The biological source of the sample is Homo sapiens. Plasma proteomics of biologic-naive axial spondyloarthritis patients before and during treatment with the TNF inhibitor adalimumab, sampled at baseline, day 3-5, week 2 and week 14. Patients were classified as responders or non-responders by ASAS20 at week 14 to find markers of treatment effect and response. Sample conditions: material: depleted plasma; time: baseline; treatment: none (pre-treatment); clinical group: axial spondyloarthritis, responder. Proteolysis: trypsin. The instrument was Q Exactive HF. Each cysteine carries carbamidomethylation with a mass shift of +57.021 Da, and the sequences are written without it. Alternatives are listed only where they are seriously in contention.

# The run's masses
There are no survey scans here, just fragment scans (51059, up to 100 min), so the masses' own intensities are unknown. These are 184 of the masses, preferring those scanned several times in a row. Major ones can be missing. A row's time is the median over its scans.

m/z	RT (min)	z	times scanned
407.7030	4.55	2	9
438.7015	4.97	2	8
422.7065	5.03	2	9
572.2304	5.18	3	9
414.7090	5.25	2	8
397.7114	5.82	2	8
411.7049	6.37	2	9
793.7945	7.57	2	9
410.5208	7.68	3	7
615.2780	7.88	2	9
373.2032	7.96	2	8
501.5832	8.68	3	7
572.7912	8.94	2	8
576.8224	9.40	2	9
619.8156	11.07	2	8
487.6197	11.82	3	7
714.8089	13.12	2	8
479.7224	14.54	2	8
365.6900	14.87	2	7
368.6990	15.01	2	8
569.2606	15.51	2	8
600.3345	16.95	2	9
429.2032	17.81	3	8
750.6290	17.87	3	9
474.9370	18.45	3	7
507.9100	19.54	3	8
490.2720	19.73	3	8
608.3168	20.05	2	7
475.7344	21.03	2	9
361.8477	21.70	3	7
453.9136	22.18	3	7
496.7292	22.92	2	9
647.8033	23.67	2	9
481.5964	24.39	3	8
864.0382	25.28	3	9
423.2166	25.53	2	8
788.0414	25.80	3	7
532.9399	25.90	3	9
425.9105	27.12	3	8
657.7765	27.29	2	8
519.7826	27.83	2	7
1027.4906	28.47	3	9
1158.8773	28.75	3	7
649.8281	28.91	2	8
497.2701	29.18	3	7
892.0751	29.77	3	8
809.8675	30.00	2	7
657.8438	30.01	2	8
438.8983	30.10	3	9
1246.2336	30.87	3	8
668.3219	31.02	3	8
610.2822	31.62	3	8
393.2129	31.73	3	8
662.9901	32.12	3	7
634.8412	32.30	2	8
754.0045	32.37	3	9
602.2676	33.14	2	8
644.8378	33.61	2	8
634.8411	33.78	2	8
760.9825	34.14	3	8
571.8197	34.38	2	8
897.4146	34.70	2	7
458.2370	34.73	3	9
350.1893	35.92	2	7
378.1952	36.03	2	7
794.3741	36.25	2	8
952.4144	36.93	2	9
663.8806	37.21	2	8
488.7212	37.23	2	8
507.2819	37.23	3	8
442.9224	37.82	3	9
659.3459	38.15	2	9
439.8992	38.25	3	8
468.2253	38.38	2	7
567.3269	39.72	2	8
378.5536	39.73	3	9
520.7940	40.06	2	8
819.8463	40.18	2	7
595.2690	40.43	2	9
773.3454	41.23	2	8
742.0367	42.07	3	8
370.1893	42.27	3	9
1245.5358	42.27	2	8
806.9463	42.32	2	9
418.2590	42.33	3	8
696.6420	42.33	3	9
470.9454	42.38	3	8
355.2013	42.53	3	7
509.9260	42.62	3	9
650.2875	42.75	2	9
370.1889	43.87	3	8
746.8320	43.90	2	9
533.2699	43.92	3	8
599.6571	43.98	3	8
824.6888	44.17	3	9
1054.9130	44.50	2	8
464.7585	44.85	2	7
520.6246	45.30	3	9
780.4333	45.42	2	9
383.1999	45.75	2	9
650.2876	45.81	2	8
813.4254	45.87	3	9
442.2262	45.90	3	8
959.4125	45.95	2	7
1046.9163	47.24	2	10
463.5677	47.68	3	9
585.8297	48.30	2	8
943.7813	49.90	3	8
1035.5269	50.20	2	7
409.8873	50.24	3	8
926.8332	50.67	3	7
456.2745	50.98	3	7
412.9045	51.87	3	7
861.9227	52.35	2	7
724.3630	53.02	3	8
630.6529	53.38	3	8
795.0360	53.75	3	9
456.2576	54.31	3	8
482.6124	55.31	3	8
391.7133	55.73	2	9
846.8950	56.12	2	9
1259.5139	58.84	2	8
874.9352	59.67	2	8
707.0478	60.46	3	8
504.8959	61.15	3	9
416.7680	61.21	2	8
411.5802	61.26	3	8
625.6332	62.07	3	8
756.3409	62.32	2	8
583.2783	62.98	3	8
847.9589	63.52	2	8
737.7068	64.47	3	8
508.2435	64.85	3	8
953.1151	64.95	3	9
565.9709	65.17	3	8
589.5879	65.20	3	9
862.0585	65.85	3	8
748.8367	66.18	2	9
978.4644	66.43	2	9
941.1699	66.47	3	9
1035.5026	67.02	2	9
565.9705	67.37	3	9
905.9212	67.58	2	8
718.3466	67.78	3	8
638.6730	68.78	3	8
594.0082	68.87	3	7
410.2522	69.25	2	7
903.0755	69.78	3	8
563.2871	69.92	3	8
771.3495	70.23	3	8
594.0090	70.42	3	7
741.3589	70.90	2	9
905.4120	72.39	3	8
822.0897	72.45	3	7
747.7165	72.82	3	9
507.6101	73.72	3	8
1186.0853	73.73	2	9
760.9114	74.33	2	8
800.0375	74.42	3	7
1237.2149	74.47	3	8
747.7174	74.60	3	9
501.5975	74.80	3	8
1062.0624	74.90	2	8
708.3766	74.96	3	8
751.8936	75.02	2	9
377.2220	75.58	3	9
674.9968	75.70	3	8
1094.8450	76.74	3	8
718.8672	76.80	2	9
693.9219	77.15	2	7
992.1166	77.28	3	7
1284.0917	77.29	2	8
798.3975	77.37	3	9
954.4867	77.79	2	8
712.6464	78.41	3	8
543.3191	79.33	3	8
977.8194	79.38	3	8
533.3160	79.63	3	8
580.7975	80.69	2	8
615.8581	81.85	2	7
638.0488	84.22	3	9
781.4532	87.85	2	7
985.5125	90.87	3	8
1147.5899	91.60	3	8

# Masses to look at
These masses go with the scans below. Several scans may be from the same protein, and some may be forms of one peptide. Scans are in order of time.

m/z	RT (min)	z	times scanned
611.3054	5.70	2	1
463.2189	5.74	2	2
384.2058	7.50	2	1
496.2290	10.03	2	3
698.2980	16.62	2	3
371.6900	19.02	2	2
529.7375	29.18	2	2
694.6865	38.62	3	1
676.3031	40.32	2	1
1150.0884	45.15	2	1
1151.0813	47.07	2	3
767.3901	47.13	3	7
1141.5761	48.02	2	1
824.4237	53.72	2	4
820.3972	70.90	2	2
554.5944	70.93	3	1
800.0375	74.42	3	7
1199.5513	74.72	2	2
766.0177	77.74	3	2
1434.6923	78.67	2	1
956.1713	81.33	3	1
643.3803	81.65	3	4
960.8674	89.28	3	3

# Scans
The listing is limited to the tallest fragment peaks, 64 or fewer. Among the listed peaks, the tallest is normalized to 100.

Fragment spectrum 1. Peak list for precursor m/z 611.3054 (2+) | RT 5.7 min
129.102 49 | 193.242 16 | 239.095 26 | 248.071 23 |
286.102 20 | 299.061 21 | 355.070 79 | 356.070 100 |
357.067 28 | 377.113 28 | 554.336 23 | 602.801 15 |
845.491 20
Putative peptide: SCEYKGRPPK
Assignment confidence: 90%
From: Isoform LMW of Kininogen-1 (KNG1, P01042-2) (or a close relative)
Identified fragments: [(129.10, "y1-18"), (248.07, "b2"), (377.11, "b3"), (554.34, "y5"), (602.80, "p-17(2+)"), (845.49, "y7")]

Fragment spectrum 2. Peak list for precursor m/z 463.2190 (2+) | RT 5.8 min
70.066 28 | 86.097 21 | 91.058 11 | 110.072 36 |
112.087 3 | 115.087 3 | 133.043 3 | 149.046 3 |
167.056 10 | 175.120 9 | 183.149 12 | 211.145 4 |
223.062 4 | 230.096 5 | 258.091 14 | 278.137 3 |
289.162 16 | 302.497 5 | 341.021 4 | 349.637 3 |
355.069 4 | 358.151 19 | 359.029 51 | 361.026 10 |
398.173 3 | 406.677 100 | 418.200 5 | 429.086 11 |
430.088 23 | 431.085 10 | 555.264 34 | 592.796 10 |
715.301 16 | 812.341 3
Putative peptide: LPCHENR
Assignment confidence: 99%
From: Isoform C of Fibulin-1 (FBLN1, P23142-4)
Identified fragments: [(70.07, "immonium P"), (86.10, "immonium L/I"), (110.07, "immonium H"), (112.09, "immonium R-17"), (133.04, "immonium C(cam)"), (175.12, "y1"), (183.15, "a2"), (211.15, "b2"), (230.10, "internal PC-28"), (258.09, "internal PC"), (278.14, "y4(2+)"), (289.16, "y2"), (349.64, "y5-17(2+)"), (358.15, "y5(2+)"), (406.68, "y6(2+)"), (418.20, "y3"), (555.26, "y4"), (715.30, "y5"), (812.34, "y6")]

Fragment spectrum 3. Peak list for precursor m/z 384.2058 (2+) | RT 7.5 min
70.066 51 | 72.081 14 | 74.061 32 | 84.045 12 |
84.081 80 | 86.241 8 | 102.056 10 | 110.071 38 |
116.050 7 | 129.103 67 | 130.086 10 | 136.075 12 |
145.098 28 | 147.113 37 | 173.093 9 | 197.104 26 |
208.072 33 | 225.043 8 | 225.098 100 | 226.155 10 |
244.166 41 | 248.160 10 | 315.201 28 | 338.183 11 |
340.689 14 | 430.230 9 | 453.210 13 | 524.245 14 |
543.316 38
Putative peptide: SHIDAPK
Assignment confidence: 99%
From: Ceruloplasmin (CP, P00450) (or a close relative)
Identified fragments: [(70.07, "immonium P"), (84.08, "immonium K-17"), (110.07, "immonium H"), (129.10, "y1-18"), (130.09, "y1-17"), (147.11, "y1"), (197.10, "a2"), (225.10, "b2"), (226.16, "y2-18"), (244.17, "y2"), (315.20, "y3"), (338.18, "b3"), (340.69, "y6(2+)"), (430.23, "y4"), (453.21, "b4"), (524.25, "b5"), (543.32, "y5")]

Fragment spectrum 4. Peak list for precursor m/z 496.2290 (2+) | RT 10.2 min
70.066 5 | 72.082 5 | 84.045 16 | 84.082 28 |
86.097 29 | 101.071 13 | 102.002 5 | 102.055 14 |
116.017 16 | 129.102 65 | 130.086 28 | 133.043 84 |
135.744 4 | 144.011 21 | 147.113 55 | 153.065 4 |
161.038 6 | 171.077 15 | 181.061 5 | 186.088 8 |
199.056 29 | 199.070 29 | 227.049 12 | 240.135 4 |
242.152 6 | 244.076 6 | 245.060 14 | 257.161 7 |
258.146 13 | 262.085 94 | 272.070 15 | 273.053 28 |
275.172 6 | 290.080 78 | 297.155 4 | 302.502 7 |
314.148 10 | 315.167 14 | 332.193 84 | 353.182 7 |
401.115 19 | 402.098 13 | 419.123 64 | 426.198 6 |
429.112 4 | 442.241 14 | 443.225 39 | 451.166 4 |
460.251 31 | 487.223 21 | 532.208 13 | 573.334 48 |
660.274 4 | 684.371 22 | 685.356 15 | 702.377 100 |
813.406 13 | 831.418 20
Putative peptide: CEELQGQK
Assignment confidence: 99%
From: Properdin (CFP, P27918)
Identified fragments: [(84.05, "immonium E-18"), (84.08, "immonium K-17"), (86.10, "immonium L/I"), (101.07, "immonium Q"), (102.06, "immonium E"), (129.10, "y1-18"), (130.09, "y1-17"), (133.04, "a1"), (147.11, "y1"), (186.09, "internal QG"), (242.15, "internal LQ"), (257.16, "y2-18"), (258.15, "y2-17"), (262.09, "a2"), (272.07, "b2-18"), (275.17, "y2"), (290.08, "b2"), (314.15, "internal QGQ"), (315.17, "y3-17"), (332.19, "y3"), (401.12, "b3-18"), (419.12, "b3"), (442.24, "y4-18"), (443.23, "y4-17"), (460.25, "y4"), (487.22, "p-18(2+)"), (532.21, "b4"), (573.33, "y5"), (684.37, "y6-18"), (685.36, "y6-17"), (702.38, "y6"), (813.41, "y7-18"), (831.42, "y7")]

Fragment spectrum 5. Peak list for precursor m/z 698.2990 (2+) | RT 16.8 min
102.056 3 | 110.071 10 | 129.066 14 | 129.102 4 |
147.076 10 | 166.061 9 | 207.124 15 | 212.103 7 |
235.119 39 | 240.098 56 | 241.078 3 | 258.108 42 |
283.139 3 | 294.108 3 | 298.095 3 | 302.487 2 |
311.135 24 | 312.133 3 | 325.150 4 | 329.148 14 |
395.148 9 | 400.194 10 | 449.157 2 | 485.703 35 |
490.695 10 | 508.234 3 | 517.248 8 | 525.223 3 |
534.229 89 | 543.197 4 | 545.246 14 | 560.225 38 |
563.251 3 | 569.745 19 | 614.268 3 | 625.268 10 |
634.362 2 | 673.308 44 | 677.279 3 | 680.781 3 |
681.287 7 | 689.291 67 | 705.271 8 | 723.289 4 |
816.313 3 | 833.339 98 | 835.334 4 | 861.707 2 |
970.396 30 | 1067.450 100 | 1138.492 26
Putative peptide: none found

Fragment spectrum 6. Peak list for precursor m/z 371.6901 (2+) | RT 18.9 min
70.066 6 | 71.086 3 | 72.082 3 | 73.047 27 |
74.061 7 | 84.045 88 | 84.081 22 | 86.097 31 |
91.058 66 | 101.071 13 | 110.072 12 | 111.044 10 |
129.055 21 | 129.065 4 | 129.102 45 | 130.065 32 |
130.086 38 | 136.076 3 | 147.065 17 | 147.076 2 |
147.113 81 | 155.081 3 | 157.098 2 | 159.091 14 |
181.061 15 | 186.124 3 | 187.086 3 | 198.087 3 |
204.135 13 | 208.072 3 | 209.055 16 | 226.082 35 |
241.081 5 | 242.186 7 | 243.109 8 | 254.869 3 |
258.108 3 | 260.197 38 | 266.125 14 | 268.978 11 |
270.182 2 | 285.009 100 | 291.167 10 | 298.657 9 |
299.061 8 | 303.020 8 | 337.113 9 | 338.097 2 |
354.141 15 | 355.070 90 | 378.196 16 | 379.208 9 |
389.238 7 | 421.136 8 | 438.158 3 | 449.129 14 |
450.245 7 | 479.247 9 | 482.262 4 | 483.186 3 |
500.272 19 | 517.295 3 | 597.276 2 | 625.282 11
Putative peptide: [Gln->pyro-Glu]-QGANEIK
Assignment confidence: 90%
From: Homeobox-containing protein 1 (HMBOX1, Q6NT76)
Identified fragments: [(84.05, "a1"), (84.08, "immonium K-17"), (86.10, "immonium L/I"), (101.07, "immonium Q"), (129.10, "y1-18"), (130.09, "y1-17"), (147.11, "y1"), (242.19, "y2-18"), (243.11, "internal GAN"), (260.20, "y2"), (337.11, "b4-17"), (354.14, "b4"), (389.24, "y3"), (483.19, "b5")]

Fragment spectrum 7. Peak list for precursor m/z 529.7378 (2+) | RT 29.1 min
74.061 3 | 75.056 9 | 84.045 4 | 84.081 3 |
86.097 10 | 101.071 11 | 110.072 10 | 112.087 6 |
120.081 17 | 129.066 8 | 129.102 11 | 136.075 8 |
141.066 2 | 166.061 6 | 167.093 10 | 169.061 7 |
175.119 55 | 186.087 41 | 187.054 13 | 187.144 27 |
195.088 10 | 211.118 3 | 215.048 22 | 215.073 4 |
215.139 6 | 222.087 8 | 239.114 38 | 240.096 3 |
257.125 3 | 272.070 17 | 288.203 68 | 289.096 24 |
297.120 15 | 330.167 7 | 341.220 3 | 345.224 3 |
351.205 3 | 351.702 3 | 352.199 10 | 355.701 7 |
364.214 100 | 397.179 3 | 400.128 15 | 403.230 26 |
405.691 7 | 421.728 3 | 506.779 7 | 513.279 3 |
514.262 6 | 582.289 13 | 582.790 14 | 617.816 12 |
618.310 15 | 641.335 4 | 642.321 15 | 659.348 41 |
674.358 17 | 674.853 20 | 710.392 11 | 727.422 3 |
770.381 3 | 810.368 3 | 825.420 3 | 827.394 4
Putative peptide: not identified

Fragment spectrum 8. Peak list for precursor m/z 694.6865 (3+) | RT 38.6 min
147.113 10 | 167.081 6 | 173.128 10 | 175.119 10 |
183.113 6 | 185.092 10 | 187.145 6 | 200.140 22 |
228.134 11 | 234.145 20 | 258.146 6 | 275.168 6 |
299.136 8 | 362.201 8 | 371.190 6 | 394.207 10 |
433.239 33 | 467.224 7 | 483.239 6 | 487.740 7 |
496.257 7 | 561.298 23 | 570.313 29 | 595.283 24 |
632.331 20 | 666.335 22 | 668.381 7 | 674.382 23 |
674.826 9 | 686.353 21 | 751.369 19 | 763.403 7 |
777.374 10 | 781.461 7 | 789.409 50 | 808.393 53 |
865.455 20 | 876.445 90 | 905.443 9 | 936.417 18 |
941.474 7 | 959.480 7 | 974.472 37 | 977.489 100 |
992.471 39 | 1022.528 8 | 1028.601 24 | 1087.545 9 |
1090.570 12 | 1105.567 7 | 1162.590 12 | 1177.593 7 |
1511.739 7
Putative peptide: TVHEQVGGPSLTSDLQAQSK
Assignment confidence: 99%
From: Vitronectin (VTN, P04004)
Identified fragments: [(147.11, "y1"), (167.08, "internal PS-18"), (173.13, "a2"), (183.11, "b2-18"), (185.09, "internal PS"), (200.14, "internal QV-28"), (228.13, "internal QV"), (234.15, "y2"), (299.14, "internal GGPS"), (362.20, "y3"), (433.24, "y4"), (467.22, "b4"), (487.74, "b10-18(2+)"), (561.30, "y5"), (595.28, "b5"), (666.34, "y13(2+)"), (674.38, "y6"), (751.37, "b7"), (789.41, "y7"), (808.39, "b8"), (876.45, "y8"), (905.44, "b9"), (941.47, "y18(2+)"), (959.48, "y9-18"), (974.47, "b10-18"), (977.49, "y9"), (992.47, "b10"), (1087.55, "b11-18"), (1090.57, "y10"), (1105.57, "b11"), (1177.59, "y11")]

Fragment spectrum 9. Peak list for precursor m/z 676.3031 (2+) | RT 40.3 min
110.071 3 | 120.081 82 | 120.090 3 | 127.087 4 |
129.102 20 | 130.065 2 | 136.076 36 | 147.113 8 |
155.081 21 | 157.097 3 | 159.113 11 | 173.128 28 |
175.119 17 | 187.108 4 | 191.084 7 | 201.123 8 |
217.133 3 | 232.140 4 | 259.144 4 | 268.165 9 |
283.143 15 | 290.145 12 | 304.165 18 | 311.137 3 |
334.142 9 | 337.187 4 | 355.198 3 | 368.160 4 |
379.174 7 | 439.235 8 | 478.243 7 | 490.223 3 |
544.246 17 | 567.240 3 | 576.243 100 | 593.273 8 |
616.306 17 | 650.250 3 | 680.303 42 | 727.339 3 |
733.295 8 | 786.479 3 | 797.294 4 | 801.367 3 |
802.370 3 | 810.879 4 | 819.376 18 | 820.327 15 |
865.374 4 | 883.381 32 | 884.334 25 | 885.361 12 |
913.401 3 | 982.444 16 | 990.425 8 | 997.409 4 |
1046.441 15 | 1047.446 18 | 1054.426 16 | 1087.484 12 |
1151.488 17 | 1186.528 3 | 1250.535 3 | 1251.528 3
Putative peptide: SLPGLSM[Oxidation]CAEDR
Assignment confidence: 99%
From: Ceruloplasmin (CP, P00450)
Identified fragments: [(173.13, "a2"), (175.12, "y1"), (201.12, "b2"), (268.17, "internal LPG"), (290.15, "y2"), (337.19, "b4-18"), (355.20, "b4"), (490.22, "y4"), (544.25, "y10-64(2+)"), (567.24, "y10-18(2+)"), (576.24, "y10(2+)"), (650.25, "y5"), (733.30, "y6-64"), (797.29, "y6"), (820.33, "y7-64"), (884.33, "y7"), (990.43, "y9-64"), (997.41, "y8"), (1054.43, "y9"), (1087.48, "y10-64"), (1151.49, "y10")]

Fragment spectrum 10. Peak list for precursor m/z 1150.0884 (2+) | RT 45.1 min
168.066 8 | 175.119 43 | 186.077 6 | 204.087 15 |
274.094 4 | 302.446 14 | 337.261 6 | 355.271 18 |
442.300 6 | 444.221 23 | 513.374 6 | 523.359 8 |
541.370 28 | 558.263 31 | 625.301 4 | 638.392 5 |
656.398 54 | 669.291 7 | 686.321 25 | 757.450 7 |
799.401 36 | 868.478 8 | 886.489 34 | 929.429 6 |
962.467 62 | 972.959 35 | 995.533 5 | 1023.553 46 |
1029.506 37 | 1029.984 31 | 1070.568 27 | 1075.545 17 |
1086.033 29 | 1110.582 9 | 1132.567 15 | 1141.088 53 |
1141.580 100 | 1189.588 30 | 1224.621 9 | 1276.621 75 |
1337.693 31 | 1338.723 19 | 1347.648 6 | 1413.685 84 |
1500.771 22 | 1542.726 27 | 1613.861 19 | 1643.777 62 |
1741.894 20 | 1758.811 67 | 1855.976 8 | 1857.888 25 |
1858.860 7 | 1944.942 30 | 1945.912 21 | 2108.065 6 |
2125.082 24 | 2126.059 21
Putative peptide: KLISVDTEHSNIYLQNGPDR
Assignment confidence: 99%
From: Ceruloplasmin (CP, P00450)
Identified fragments: [(175.12, "y1"), (337.26, "b3-18"), (355.27, "b3"), (442.30, "b4"), (444.22, "y4"), (513.37, "a5"), (523.36, "b5-18"), (541.37, "b5"), (558.26, "y5"), (638.39, "b6-18"), (656.40, "b6"), (669.29, "y6-17"), (686.32, "y6"), (757.45, "b7"), (799.40, "y7"), (868.48, "b8-18"), (886.49, "b8"), (929.43, "y16(2+)"), (962.47, "y8"), (972.96, "y17(2+)"), (1023.55, "b9"), (1029.51, "y18(2+)"), (1075.55, "y9"), (1086.03, "y19(2+)"), (1110.58, "b10"), (1141.09, "p-18(2+)"), (1141.58, "p-17(2+)"), (1189.59, "y10"), (1224.62, "b11"), (1276.62, "y11"), (1337.69, "b12"), (1413.69, "y12"), (1500.77, "b13"), (1542.73, "y13"), (1613.86, "b14"), (1643.78, "y14"), (1741.89, "b15"), (1758.81, "y15"), (1855.98, "b16"), (1857.89, "y16"), (1944.94, "y17"), (2108.07, "b19-17"), (2125.08, "b19")]

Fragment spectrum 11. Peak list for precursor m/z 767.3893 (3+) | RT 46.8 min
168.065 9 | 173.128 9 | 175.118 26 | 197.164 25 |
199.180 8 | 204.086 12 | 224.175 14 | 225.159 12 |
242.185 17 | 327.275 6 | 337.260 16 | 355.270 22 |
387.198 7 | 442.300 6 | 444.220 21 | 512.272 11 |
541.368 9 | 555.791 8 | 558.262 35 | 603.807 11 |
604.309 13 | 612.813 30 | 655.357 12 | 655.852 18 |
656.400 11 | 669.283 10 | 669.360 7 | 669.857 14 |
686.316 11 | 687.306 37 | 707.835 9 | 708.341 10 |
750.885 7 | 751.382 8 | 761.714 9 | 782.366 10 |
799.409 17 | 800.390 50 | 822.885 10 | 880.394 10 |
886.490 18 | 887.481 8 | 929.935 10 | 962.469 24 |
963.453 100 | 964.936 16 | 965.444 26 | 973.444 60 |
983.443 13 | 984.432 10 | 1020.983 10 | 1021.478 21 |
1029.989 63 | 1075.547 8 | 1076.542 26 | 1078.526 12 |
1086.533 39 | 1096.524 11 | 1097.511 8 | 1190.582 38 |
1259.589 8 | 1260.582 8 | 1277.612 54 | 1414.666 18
Against scan 10, the neutral mass is about 0.98 Da heavier. Recurring here: that scan's b3, b4, b5, b6, b8, y1, y4 and y5. Shifted by that mass: scan 10's y6 to 687.31, y7 to 800.39, y8 to 963.45, y9 to 1076.54, y10 to 1190.58.
Putative peptide: KLISVDTEHSNIYLQ[Deamidated]NGPDR
Assignment confidence: 95%
Lower-ranked matches: KLISVDTEHSNIYLQN[Deamidated]GPDR, probability 5%
Too few site-determining ions to place the modification firmly.
From: Ceruloplasmin (CP, P00450)
Identified fragments (first sequence): [(175.12, "y1"), (224.18, "b2-18"), (225.16, "b2-17"), (242.19, "b2"), (327.28, "a3"), (337.26, "b3-18"), (355.27, "b3"), (387.20, "y3"), (442.30, "b4"), (444.22, "y4"), (512.27, "b9(2+)"), (541.37, "b5"), (555.79, "b10(2+)"), (558.26, "y5"), (603.81, "b11-18(2+)"), (604.31, "b11-17(2+)"), (612.81, "b11(2+)"), (656.40, "b6"), (669.36, "b12(2+)"), (687.31, "y6"), (707.84, "y12(2+)"), (708.34, "y12(2+) iso1"), (750.89, "b13(2+)"), (751.38, "b13(2+) iso1"), (761.71, "p-17(3+)"), (782.37, "y7-18"), (800.39, "y7"), (822.89, "y14(2+)"), (880.39, "y15(2+)"), (886.49, "b8"), (929.94, "y16(2+)"), (963.45, "y8"), (964.94, "y17-17(2+)"), (965.44, "y17-17(2+) iso1"), (973.44, "y17(2+)"), (1020.98, "y18-18(2+)"), (1021.48, "y18-17(2+)"), (1029.99, "y18(2+)"), (1076.54, "y9"), (1086.53, "y19(2+)"), (1190.58, "y10"), (1259.59, "y11-18"), (1260.58, "y11-17"), (1277.61, "y11"), (1414.67, "y12")]

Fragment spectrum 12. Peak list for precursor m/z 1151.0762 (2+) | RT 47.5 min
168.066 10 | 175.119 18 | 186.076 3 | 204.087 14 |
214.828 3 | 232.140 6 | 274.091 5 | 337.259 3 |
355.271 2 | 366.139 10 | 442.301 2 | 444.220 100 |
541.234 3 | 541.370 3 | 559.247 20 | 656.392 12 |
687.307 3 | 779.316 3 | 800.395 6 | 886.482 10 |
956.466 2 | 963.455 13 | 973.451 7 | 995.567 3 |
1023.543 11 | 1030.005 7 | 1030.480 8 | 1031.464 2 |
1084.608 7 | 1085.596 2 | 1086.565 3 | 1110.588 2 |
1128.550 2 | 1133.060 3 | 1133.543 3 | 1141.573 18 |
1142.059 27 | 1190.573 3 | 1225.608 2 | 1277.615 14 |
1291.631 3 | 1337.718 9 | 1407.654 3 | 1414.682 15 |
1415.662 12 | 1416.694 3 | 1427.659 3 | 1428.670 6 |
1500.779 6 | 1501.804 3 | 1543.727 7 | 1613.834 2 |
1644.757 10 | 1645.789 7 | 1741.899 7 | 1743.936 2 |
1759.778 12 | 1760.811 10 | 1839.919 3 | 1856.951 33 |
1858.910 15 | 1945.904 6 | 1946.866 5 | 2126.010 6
Putative peptide: KLISVDTEHSNIYLQN[Deamidated]GPDR with an M+1 precursor
Assignment confidence: 90%
From: Ceruloplasmin (CP, P00450)
Identified fragments: [(175.12, "y1"), (337.26, "b3-18"), (355.27, "b3"), (442.30, "b4"), (444.22, "y4"), (541.23, "y5-18"), (541.37, "b5"), (559.25, "y5"), (656.39, "b6"), (687.31, "y6"), (800.40, "y7"), (886.48, "b8"), (963.46, "y8"), (973.45, "y17(2+)"), (1023.54, "b9"), (1030.01, "y18(2+)"), (1110.59, "b10"), (1141.57, "p-18(2+)"), (1142.06, "p-17(2+)"), (1190.57, "y10"), (1277.62, "y11"), (1337.72, "b12"), (1414.68, "y12"), (1500.78, "b13"), (1543.73, "y13"), (1613.83, "b14"), (1644.76, "y14"), (1741.90, "b15"), (1759.78, "y15"), (1839.92, "b16-17"), (1856.95, "b16"), (1945.90, "y17"), (2126.01, "b19")]

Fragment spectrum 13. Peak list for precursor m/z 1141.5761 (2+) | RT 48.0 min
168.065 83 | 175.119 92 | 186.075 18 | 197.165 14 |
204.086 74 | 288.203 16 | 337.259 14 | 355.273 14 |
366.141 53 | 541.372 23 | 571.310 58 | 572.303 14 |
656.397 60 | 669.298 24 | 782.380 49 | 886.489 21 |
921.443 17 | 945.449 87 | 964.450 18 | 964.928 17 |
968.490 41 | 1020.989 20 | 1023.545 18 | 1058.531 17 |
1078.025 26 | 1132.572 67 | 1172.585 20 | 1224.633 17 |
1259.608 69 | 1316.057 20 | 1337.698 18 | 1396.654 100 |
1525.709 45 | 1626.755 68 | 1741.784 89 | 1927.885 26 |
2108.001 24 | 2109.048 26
Putative peptide: KLISVDTEHSNIYLQN[Ammonia-loss]GPDR
Assignment confidence: 45%
Lower-ranked matches: KLISVDTEHSNIYLQ[Ammonia-loss]NGPDR, probability 25%; anything else, probability 30%
Too few site-determining ions to place the modification firmly.
From: Ceruloplasmin (CP, P00450), if the peptide is right
Identified fragments (first sequence): [(175.12, "y1"), (337.26, "b3-18"), (355.27, "b3"), (541.37, "b5"), (656.40, "b6"), (669.30, "y6"), (782.38, "y7"), (886.49, "b8"), (945.45, "y8"), (964.45, "y17(2+)"), (1020.99, "y18(2+)"), (1023.55, "b9"), (1058.53, "y9"), (1132.57, "p-18(2+)"), (1172.59, "y10"), (1224.63, "b11"), (1259.61, "y11"), (1337.70, "b12"), (1396.65, "y12"), (1525.71, "y13"), (1626.76, "y14"), (1741.78, "y15"), (1927.89, "y17"), (2108.00, "b19")]

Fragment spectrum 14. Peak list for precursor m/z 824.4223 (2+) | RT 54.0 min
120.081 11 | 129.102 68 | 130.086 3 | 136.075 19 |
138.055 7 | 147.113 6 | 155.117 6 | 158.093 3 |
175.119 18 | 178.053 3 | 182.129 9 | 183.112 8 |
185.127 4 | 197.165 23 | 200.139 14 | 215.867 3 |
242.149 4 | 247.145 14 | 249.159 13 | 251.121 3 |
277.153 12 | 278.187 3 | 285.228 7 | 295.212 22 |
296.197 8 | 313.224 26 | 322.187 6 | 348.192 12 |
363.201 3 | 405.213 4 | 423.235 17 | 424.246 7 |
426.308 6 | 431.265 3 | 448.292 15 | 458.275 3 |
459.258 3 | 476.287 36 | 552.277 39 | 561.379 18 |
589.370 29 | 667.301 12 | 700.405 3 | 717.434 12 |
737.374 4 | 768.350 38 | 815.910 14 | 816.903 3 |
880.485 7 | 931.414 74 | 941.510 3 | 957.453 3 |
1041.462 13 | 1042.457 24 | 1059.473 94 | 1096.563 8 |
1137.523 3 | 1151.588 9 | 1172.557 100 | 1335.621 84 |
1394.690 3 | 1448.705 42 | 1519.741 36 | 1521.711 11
Putative peptide: KALYLQYTDETFR
Assignment confidence: 99%
From: Ceruloplasmin (CP, P00450)
Identified fragments: [(120.08, "immonium F"), (136.08, "immonium Y"), (158.09, "y1-17"), (175.12, "y1"), (182.13, "b2-18"), (183.11, "b2-17"), (185.13, "internal AL"), (200.14, "b2"), (242.15, "internal LQ"), (249.16, "internal LY-28"), (277.15, "internal LY"), (285.23, "a3"), (295.21, "b3-18"), (296.20, "b3-17"), (313.22, "b3"), (322.19, "y2"), (348.19, "internal ALY"), (405.21, "internal YLQ"), (423.24, "y3"), (448.29, "a4"), (458.28, "b4-18"), (459.26, "b4-17"), (476.29, "b4"), (552.28, "y4"), (561.38, "a5"), (589.37, "b5"), (667.30, "y5"), (700.41, "b6-17"), (717.43, "b6"), (768.35, "y6"), (815.91, "p-17(2+)"), (880.49, "b7"), (931.41, "y7"), (1041.46, "y8-18"), (1059.47, "y8"), (1096.56, "b9"), (1172.56, "y9"), (1335.62, "y10"), (1448.71, "y11"), (1519.74, "y12")]

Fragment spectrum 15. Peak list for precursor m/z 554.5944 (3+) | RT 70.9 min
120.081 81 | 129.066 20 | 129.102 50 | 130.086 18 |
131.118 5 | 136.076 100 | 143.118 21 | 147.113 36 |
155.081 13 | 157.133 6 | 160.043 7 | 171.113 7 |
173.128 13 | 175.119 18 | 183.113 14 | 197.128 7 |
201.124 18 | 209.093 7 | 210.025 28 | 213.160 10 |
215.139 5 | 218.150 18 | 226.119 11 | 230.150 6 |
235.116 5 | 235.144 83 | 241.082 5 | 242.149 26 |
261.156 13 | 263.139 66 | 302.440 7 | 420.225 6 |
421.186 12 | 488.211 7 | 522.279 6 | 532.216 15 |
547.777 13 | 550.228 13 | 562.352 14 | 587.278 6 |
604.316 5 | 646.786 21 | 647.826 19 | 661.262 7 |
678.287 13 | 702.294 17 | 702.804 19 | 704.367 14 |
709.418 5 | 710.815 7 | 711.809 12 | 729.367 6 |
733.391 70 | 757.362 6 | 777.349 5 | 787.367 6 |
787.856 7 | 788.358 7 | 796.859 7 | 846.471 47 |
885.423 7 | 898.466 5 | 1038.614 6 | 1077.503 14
Putative peptide: unidentified

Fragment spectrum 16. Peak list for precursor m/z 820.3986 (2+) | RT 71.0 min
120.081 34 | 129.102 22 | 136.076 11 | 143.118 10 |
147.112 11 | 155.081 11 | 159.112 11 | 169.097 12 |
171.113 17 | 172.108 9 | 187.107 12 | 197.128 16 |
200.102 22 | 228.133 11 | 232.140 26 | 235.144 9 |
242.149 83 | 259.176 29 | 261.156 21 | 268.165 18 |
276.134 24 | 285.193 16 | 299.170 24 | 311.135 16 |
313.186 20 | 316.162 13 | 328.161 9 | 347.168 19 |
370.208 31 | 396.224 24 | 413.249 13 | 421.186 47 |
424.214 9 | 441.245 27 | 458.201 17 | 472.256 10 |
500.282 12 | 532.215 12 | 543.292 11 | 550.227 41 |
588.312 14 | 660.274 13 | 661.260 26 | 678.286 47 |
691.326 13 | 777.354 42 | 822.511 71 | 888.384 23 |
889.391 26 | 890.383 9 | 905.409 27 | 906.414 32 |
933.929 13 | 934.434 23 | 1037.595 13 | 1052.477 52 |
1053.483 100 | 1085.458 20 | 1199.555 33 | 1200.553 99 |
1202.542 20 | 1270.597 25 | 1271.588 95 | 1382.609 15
Putative peptide: AGLQAFFQVQECNK
Assignment confidence: 99%
From: Ceruloplasmin (CP, P00450)
Identified fragments: [(120.08, "immonium F"), (129.10, "y1-18"), (147.11, "y1"), (242.15, "b3"), (261.16, "y2"), (299.17, "internal GLQ"), (313.19, "internal LQA"), (347.17, "internal QAF"), (370.21, "b4"), (413.25, "a5"), (421.19, "y3"), (424.21, "b5-17"), (441.25, "b5"), (532.22, "y4-18"), (550.23, "y4"), (588.31, "b6"), (660.27, "y5-18"), (661.26, "y5-17"), (678.29, "y5"), (777.35, "y6"), (888.38, "y7-17"), (905.41, "y7"), (1052.48, "y8"), (1199.56, "y9"), (1270.60, "y10")]

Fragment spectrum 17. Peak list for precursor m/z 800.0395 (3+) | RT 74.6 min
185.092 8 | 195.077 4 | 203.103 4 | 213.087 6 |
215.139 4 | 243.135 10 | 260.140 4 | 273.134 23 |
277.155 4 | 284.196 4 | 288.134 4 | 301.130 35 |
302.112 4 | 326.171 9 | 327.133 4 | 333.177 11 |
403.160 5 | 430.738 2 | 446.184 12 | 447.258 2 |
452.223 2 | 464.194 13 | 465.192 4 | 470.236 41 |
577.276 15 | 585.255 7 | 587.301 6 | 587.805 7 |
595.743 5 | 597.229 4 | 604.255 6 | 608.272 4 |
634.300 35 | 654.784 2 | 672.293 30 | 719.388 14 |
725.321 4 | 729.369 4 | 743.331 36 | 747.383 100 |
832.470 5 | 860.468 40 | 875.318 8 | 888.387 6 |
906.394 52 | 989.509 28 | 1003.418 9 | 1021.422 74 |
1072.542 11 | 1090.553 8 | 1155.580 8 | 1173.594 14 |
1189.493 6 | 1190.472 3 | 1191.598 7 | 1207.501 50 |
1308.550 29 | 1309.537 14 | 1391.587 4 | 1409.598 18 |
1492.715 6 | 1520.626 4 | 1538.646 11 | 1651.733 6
Putative peptide: HYYIGIIETTWDYASDHGEK
Assignment confidence: 99%
From: Ceruloplasmin (CP, P00450)
Identified fragments: [(185.09, "internal TT-18"), (203.10, "internal TT"), (215.14, "internal IE-28"), (243.14, "internal IE"), (260.14, "internal TW-28"), (273.13, "a2"), (277.16, "internal YI"), (284.20, "internal IGI"), (288.13, "internal TW"), (301.13, "b2"), (302.11, "internal WD"), (327.13, "internal YY"), (333.18, "y3"), (403.16, "internal TWD"), (430.74, "b7(2+)"), (446.18, "b3-18"), (447.26, "internal YIGI"), (452.22, "y4-18"), (464.19, "b3"), (470.24, "y4"), (577.28, "b4"), (587.30, "b10-18(2+)"), (587.81, "b10-18(2+) iso1"), (595.74, "y10-17(2+)"), (604.26, "y10(2+)"), (634.30, "b5"), (654.78, "y11(2+)"), (672.29, "y6"), (719.39, "a6"), (725.32, "y7-18"), (729.37, "b6-18"), (743.33, "y7"), (747.38, "b6"), (832.47, "a7"), (860.47, "b7"), (888.39, "y8-18"), (906.39, "y8"), (989.51, "b8"), (1003.42, "y9-18"), (1021.42, "y9"), (1072.54, "b9-18"), (1090.55, "b9"), (1173.59, "b10-18"), (1189.49, "y10-18"), (1190.47, "y10-17"), (1191.60, "b10"), (1207.50, "y10"), (1308.55, "y11"), (1391.59, "y12-18"), (1409.60, "y12"), (1492.72, "b12"), (1520.63, "y13-18"), (1538.65, "y13"), (1651.73, "y14")]

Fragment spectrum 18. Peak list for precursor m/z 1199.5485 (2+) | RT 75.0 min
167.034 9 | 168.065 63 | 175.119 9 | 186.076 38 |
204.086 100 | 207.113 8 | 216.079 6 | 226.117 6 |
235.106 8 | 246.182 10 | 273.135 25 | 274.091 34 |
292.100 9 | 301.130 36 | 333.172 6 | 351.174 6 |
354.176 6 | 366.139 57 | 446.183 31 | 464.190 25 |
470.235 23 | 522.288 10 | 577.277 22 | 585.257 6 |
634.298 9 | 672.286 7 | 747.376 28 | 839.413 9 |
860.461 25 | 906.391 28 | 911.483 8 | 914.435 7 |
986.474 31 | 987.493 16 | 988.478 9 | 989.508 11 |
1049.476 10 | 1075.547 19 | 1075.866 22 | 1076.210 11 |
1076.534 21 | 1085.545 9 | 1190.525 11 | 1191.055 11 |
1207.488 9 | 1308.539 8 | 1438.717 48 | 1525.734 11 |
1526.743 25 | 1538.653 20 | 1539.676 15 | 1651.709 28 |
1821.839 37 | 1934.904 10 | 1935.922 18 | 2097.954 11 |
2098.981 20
Same neutral mass as scan 17, in a different charge state and at about the same time. The peaks in common include that scan's y3, y4, y6, y8, y10, y11, y13 and y14.
Putative peptide: HYYIGIIETTWDYASDHGEK
Assignment confidence: 99%
From: Ceruloplasmin (CP, P00450)
Identified fragments: [(273.14, "a2"), (301.13, "b2"), (333.17, "y3"), (446.18, "b3-18"), (464.19, "b3"), (470.24, "y4"), (577.28, "b4"), (585.26, "y5"), (634.30, "b5"), (672.29, "y6"), (747.38, "b6"), (860.46, "b7"), (906.39, "y8"), (989.51, "b8"), (1049.48, "y18(2+)"), (1190.53, "p-18(2+)"), (1191.06, "p-17(2+)"), (1207.49, "y10"), (1308.54, "y11"), (1538.65, "y13"), (1651.71, "y14"), (1821.84, "y16"), (1934.90, "y17"), (1935.92, "y17 iso1"), (2097.95, "y18")]

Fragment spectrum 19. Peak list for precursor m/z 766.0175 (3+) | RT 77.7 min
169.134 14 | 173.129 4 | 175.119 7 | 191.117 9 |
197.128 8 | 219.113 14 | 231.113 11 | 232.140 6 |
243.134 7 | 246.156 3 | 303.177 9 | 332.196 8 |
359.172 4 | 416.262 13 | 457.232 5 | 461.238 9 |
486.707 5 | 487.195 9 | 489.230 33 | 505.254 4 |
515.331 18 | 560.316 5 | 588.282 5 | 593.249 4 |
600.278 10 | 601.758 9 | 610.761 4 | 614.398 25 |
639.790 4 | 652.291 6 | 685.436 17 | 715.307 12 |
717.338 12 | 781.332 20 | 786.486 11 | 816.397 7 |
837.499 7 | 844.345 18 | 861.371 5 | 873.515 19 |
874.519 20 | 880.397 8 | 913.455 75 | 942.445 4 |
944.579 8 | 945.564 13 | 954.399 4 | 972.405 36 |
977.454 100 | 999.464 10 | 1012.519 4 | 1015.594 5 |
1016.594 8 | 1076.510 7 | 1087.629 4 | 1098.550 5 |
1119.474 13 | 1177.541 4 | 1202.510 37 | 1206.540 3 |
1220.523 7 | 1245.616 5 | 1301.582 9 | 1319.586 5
Putative peptide: DSFHLDEQFTVPVEM[Oxidation]MQAR
Assignment confidence: 95%
From: Alpha-2-antiplasmin (SERPINF2, P08697)
Identified fragments: [(169.13, "internal VP-28"), (175.12, "y1"), (197.13, "internal VP"), (246.16, "y2"), (457.23, "y8-64(2+)"), (486.71, "b8(2+)"), (487.20, "b4"), (489.23, "y8(2+)"), (505.25, "y4"), (600.28, "b5"), (601.76, "b10-18(2+)"), (610.76, "b10(2+)"), (652.29, "y5"), (715.31, "b6"), (717.34, "y6-64"), (781.33, "y6"), (844.35, "b7"), (880.40, "y7"), (913.46, "y8-64"), (954.40, "b8-18"), (972.41, "b8"), (977.45, "y8"), (1012.52, "y9-64"), (1076.51, "y9"), (1119.47, "b9"), (1202.51, "b10-18"), (1220.52, "b10"), (1301.58, "b11-18"), (1319.59, "b11")]

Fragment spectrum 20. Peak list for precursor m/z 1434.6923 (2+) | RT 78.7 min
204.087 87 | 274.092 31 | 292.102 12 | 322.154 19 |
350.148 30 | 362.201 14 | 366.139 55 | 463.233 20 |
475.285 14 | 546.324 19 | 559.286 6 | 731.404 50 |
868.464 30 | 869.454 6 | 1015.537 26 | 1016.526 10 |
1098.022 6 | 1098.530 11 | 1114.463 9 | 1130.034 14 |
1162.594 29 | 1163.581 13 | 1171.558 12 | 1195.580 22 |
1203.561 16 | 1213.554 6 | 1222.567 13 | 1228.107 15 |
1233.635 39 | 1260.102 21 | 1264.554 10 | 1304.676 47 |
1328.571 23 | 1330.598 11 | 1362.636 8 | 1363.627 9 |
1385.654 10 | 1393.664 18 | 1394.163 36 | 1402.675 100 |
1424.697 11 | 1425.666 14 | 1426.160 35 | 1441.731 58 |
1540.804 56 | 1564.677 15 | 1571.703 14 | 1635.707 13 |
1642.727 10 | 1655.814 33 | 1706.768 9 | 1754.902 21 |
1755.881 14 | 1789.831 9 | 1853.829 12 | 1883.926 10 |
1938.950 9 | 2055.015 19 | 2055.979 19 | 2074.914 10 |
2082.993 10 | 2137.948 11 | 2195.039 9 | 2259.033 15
Putative peptide: WYLFGM[Oxidation]GNEVDVHAAFFHGQALTNK
Assignment confidence: 90%
From: Ceruloplasmin (CP, P00450)
Identified fragments: [(322.15, "a2"), (350.15, "b2"), (362.20, "y3"), (463.23, "b3"), (475.29, "y4"), (546.32, "y5"), (731.40, "y7"), (868.46, "y8"), (869.45, "y16-17(2+)"), (1015.54, "y9"), (1114.46, "b9"), (1130.03, "y21(2+)"), (1162.59, "y10"), (1203.56, "y22(2+)"), (1213.55, "b10"), (1228.11, "y23-64(2+)"), (1233.64, "y11"), (1260.10, "y23(2+)"), (1264.55, "b11-64"), (1304.68, "y12"), (1328.57, "b11"), (1363.63, "b12-64"), (1402.68, "p-64(2+)"), (1424.70, "y13-17"), (1425.67, "p-18(2+)"), (1426.16, "p-17(2+)"), (1441.73, "y13"), (1540.80, "y14"), (1564.68, "b13"), (1635.71, "b14"), (1655.81, "y15"), (1706.77, "b15"), (1754.90, "y16"), (1789.83, "b16-64"), (1853.83, "b16"), (1883.93, "y17"), (2055.02, "y19"), (2137.95, "b18"), (2259.03, "y21")]

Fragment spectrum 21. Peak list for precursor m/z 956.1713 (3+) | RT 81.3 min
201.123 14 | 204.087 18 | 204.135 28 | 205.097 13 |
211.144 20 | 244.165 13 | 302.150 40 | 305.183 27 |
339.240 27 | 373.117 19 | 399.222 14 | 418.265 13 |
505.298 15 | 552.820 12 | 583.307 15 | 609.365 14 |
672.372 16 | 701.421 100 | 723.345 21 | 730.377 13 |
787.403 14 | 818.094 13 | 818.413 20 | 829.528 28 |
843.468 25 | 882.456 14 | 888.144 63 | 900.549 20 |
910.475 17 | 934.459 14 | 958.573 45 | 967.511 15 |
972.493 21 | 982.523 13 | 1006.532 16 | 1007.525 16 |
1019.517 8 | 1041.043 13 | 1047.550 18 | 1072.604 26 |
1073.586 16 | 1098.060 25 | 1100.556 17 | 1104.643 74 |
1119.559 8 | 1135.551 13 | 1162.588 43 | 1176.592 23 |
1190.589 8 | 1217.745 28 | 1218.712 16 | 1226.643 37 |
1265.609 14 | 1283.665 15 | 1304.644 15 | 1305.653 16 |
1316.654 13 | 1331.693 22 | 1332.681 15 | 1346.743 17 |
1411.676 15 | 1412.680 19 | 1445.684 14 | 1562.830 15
Putative peptide: GFPIKEDFLEQSEQ[Deamidated]LFGAKPVSLTGK
Assignment confidence: 80%
Lower-ranked matches: GFPIKEDFLEQ[Deamidated]SEQLFGAKPVSLTGK, probability 10%
Too few site-determining ions to place the modification firmly.
From: Alpha-2-antiplasmin (SERPINF2, P08697)
Identified fragments (first sequence): [(201.12, "y4-17(2+)"), (204.14, "y2"), (205.10, "b2"), (211.14, "internal PI"), (302.15, "b3"), (305.18, "y3"), (339.24, "internal PIK"), (418.27, "y4"), (505.30, "y5"), (552.82, "y11(2+)"), (583.31, "internal PIKED"), (609.37, "y12(2+)"), (672.37, "b6"), (701.42, "y7"), (730.38, "internal PIKEDF"), (787.40, "b7"), (829.53, "y8"), (900.55, "y9"), (910.48, "y17(2+)"), (934.46, "b8"), (1047.55, "b9"), (1098.06, "y20(2+)"), (1104.64, "y11"), (1162.59, "y21(2+)"), (1176.59, "b10"), (1217.75, "y12"), (1226.64, "y22(2+)"), (1304.64, "b11"), (1305.65, "b11 iso1"), (1331.69, "y24(2+)"), (1346.74, "y13"), (1562.83, "y15")]

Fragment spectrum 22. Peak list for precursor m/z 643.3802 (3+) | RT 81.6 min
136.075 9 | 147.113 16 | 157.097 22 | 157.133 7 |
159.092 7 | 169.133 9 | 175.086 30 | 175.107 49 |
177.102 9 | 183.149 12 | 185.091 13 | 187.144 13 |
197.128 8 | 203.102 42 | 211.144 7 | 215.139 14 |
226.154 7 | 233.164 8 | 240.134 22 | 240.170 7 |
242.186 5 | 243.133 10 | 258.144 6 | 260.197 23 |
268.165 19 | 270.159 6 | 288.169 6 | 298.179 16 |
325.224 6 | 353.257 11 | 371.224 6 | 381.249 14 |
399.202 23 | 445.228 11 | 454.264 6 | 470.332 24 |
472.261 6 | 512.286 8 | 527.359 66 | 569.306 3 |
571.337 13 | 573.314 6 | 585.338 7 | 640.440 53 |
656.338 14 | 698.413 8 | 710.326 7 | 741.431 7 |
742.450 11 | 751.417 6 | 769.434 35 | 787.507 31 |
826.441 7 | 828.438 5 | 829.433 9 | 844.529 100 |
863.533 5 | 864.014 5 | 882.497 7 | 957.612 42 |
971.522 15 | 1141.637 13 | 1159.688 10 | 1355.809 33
Putative peptide: TTIEKPVW[Oxidation]LGFLGPIIK
Assignment confidence: 90%
From: Ceruloplasmin (CP, P00450)
Identified fragments: [(147.11, "y1"), (159.09, "immonium W"), (169.13, "internal PV-28"), (175.11, "a2"), (183.15, "internal PI-28"), (185.09, "b2-18"), (187.14, "y3(2+)"), (197.13, "internal PV"), (203.10, "b2"), (211.14, "internal PI"), (215.14, "internal TI"), (226.15, "internal KP"), (240.13, "internal EK-18"), (242.19, "y2-18"), (243.13, "internal IE"), (258.14, "internal EK"), (260.20, "y2"), (268.17, "internal LGP"), (298.18, "b3-18"), (325.22, "internal KPV"), (381.25, "internal LGPI"), (399.20, "internal PVW[Oxidation]"), (445.23, "b4"), (454.26, "internal EKPV"), (470.33, "y4"), (512.29, "internal PVW[Oxidation]L"), (527.36, "y5"), (569.31, "internal PVW[Oxidation]LG"), (640.44, "y6"), (742.45, "y13(2+)"), (787.51, "y7"), (844.53, "y8"), (957.61, "y9"), (971.52, "b8"), (1159.69, "y10"), (1355.81, "y12")]

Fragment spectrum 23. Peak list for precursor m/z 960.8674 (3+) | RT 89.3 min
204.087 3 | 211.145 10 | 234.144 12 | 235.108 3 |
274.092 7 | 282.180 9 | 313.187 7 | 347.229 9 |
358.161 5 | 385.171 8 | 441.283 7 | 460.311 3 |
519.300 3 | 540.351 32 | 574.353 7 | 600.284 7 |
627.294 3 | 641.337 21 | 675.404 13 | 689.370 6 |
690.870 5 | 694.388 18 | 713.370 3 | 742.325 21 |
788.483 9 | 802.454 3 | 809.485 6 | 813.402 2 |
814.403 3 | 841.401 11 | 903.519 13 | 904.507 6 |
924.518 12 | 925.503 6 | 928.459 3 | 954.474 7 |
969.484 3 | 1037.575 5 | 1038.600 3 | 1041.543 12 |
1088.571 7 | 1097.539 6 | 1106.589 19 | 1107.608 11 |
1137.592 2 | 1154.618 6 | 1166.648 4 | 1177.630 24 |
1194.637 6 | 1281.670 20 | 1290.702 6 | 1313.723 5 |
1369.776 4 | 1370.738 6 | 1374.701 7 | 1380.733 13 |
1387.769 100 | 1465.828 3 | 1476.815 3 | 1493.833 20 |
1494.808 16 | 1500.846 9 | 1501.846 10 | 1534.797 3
Putative peptide: none found

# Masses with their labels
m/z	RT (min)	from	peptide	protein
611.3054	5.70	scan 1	SCEYKGRPPK	KNG1 (or a close relative)
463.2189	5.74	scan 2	LPCHENR	FBLN1
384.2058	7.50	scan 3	SHIDAPK	CP (or a close relative)
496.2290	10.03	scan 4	CEELQGQK	CFP
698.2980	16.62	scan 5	unknown	-
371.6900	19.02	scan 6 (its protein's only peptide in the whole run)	[Gln->pyro-Glu]-QGANEIK	HMBOX1 (rests on one peptide)
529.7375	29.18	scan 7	unknown	-
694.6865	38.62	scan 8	TVHEQVGGPSLTSDLQAQSK	VTN
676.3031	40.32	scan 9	SLPGLSM[Oxidation]CAEDR	CP
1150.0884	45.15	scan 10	KLISVDTEHSNIYLQNGPDR	CP
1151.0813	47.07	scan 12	KLISVDTEHSNIYLQN[Deamidated]GPDR with an M+1 precursor	CP
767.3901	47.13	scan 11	KLISVDTEHSNIYLQ[Deamidated]NGPDR (site uncertain)	CP
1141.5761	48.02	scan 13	KLISVDTEHSNIYLQN[Ammonia-loss]GPDR (only a guess)	CP, if the peptide is right
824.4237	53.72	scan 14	KALYLQYTDETFR	CP
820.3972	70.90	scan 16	AGLQAFFQVQECNK	CP
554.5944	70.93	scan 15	unknown	-
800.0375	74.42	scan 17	HYYIGIIETTWDYASDHGEK	CP
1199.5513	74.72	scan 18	HYYIGIIETTWDYASDHGEK	CP
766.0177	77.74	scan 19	DSFHLDEQFTVPVEM[Oxidation]MQAR	SERPINF2
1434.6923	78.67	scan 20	WYLFGM[Oxidation]GNEVDVHAAFFHGQALTNK	CP
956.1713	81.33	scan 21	GFPIKEDFLEQSEQ[Deamidated]LFGAKPVSLTGK (site uncertain)	SERPINF2
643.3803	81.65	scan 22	TTIEKPVW[Oxidation]LGFLGPIIK	CP
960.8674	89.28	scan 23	unknown	-

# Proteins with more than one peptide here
- Scans 3, 9, 10, 11, 12, 14, 16, 17, 18, 20 and 22: 8 peptides of Ceruloplasmin (CP, P00450). These scans cover residues 23-62, 69-98, 181-187, 269-280, 283-307 and 346-359 of its 1065 residues. 1 of the peptides could also come from a close relative. Scan 13 may belong here too.
- Scans 19 and 21: 2 peptides of Alpha-2-antiplasmin (SERPINF2, P08697). These scans cover residues 171-196 and 253-271 of its 491 residues.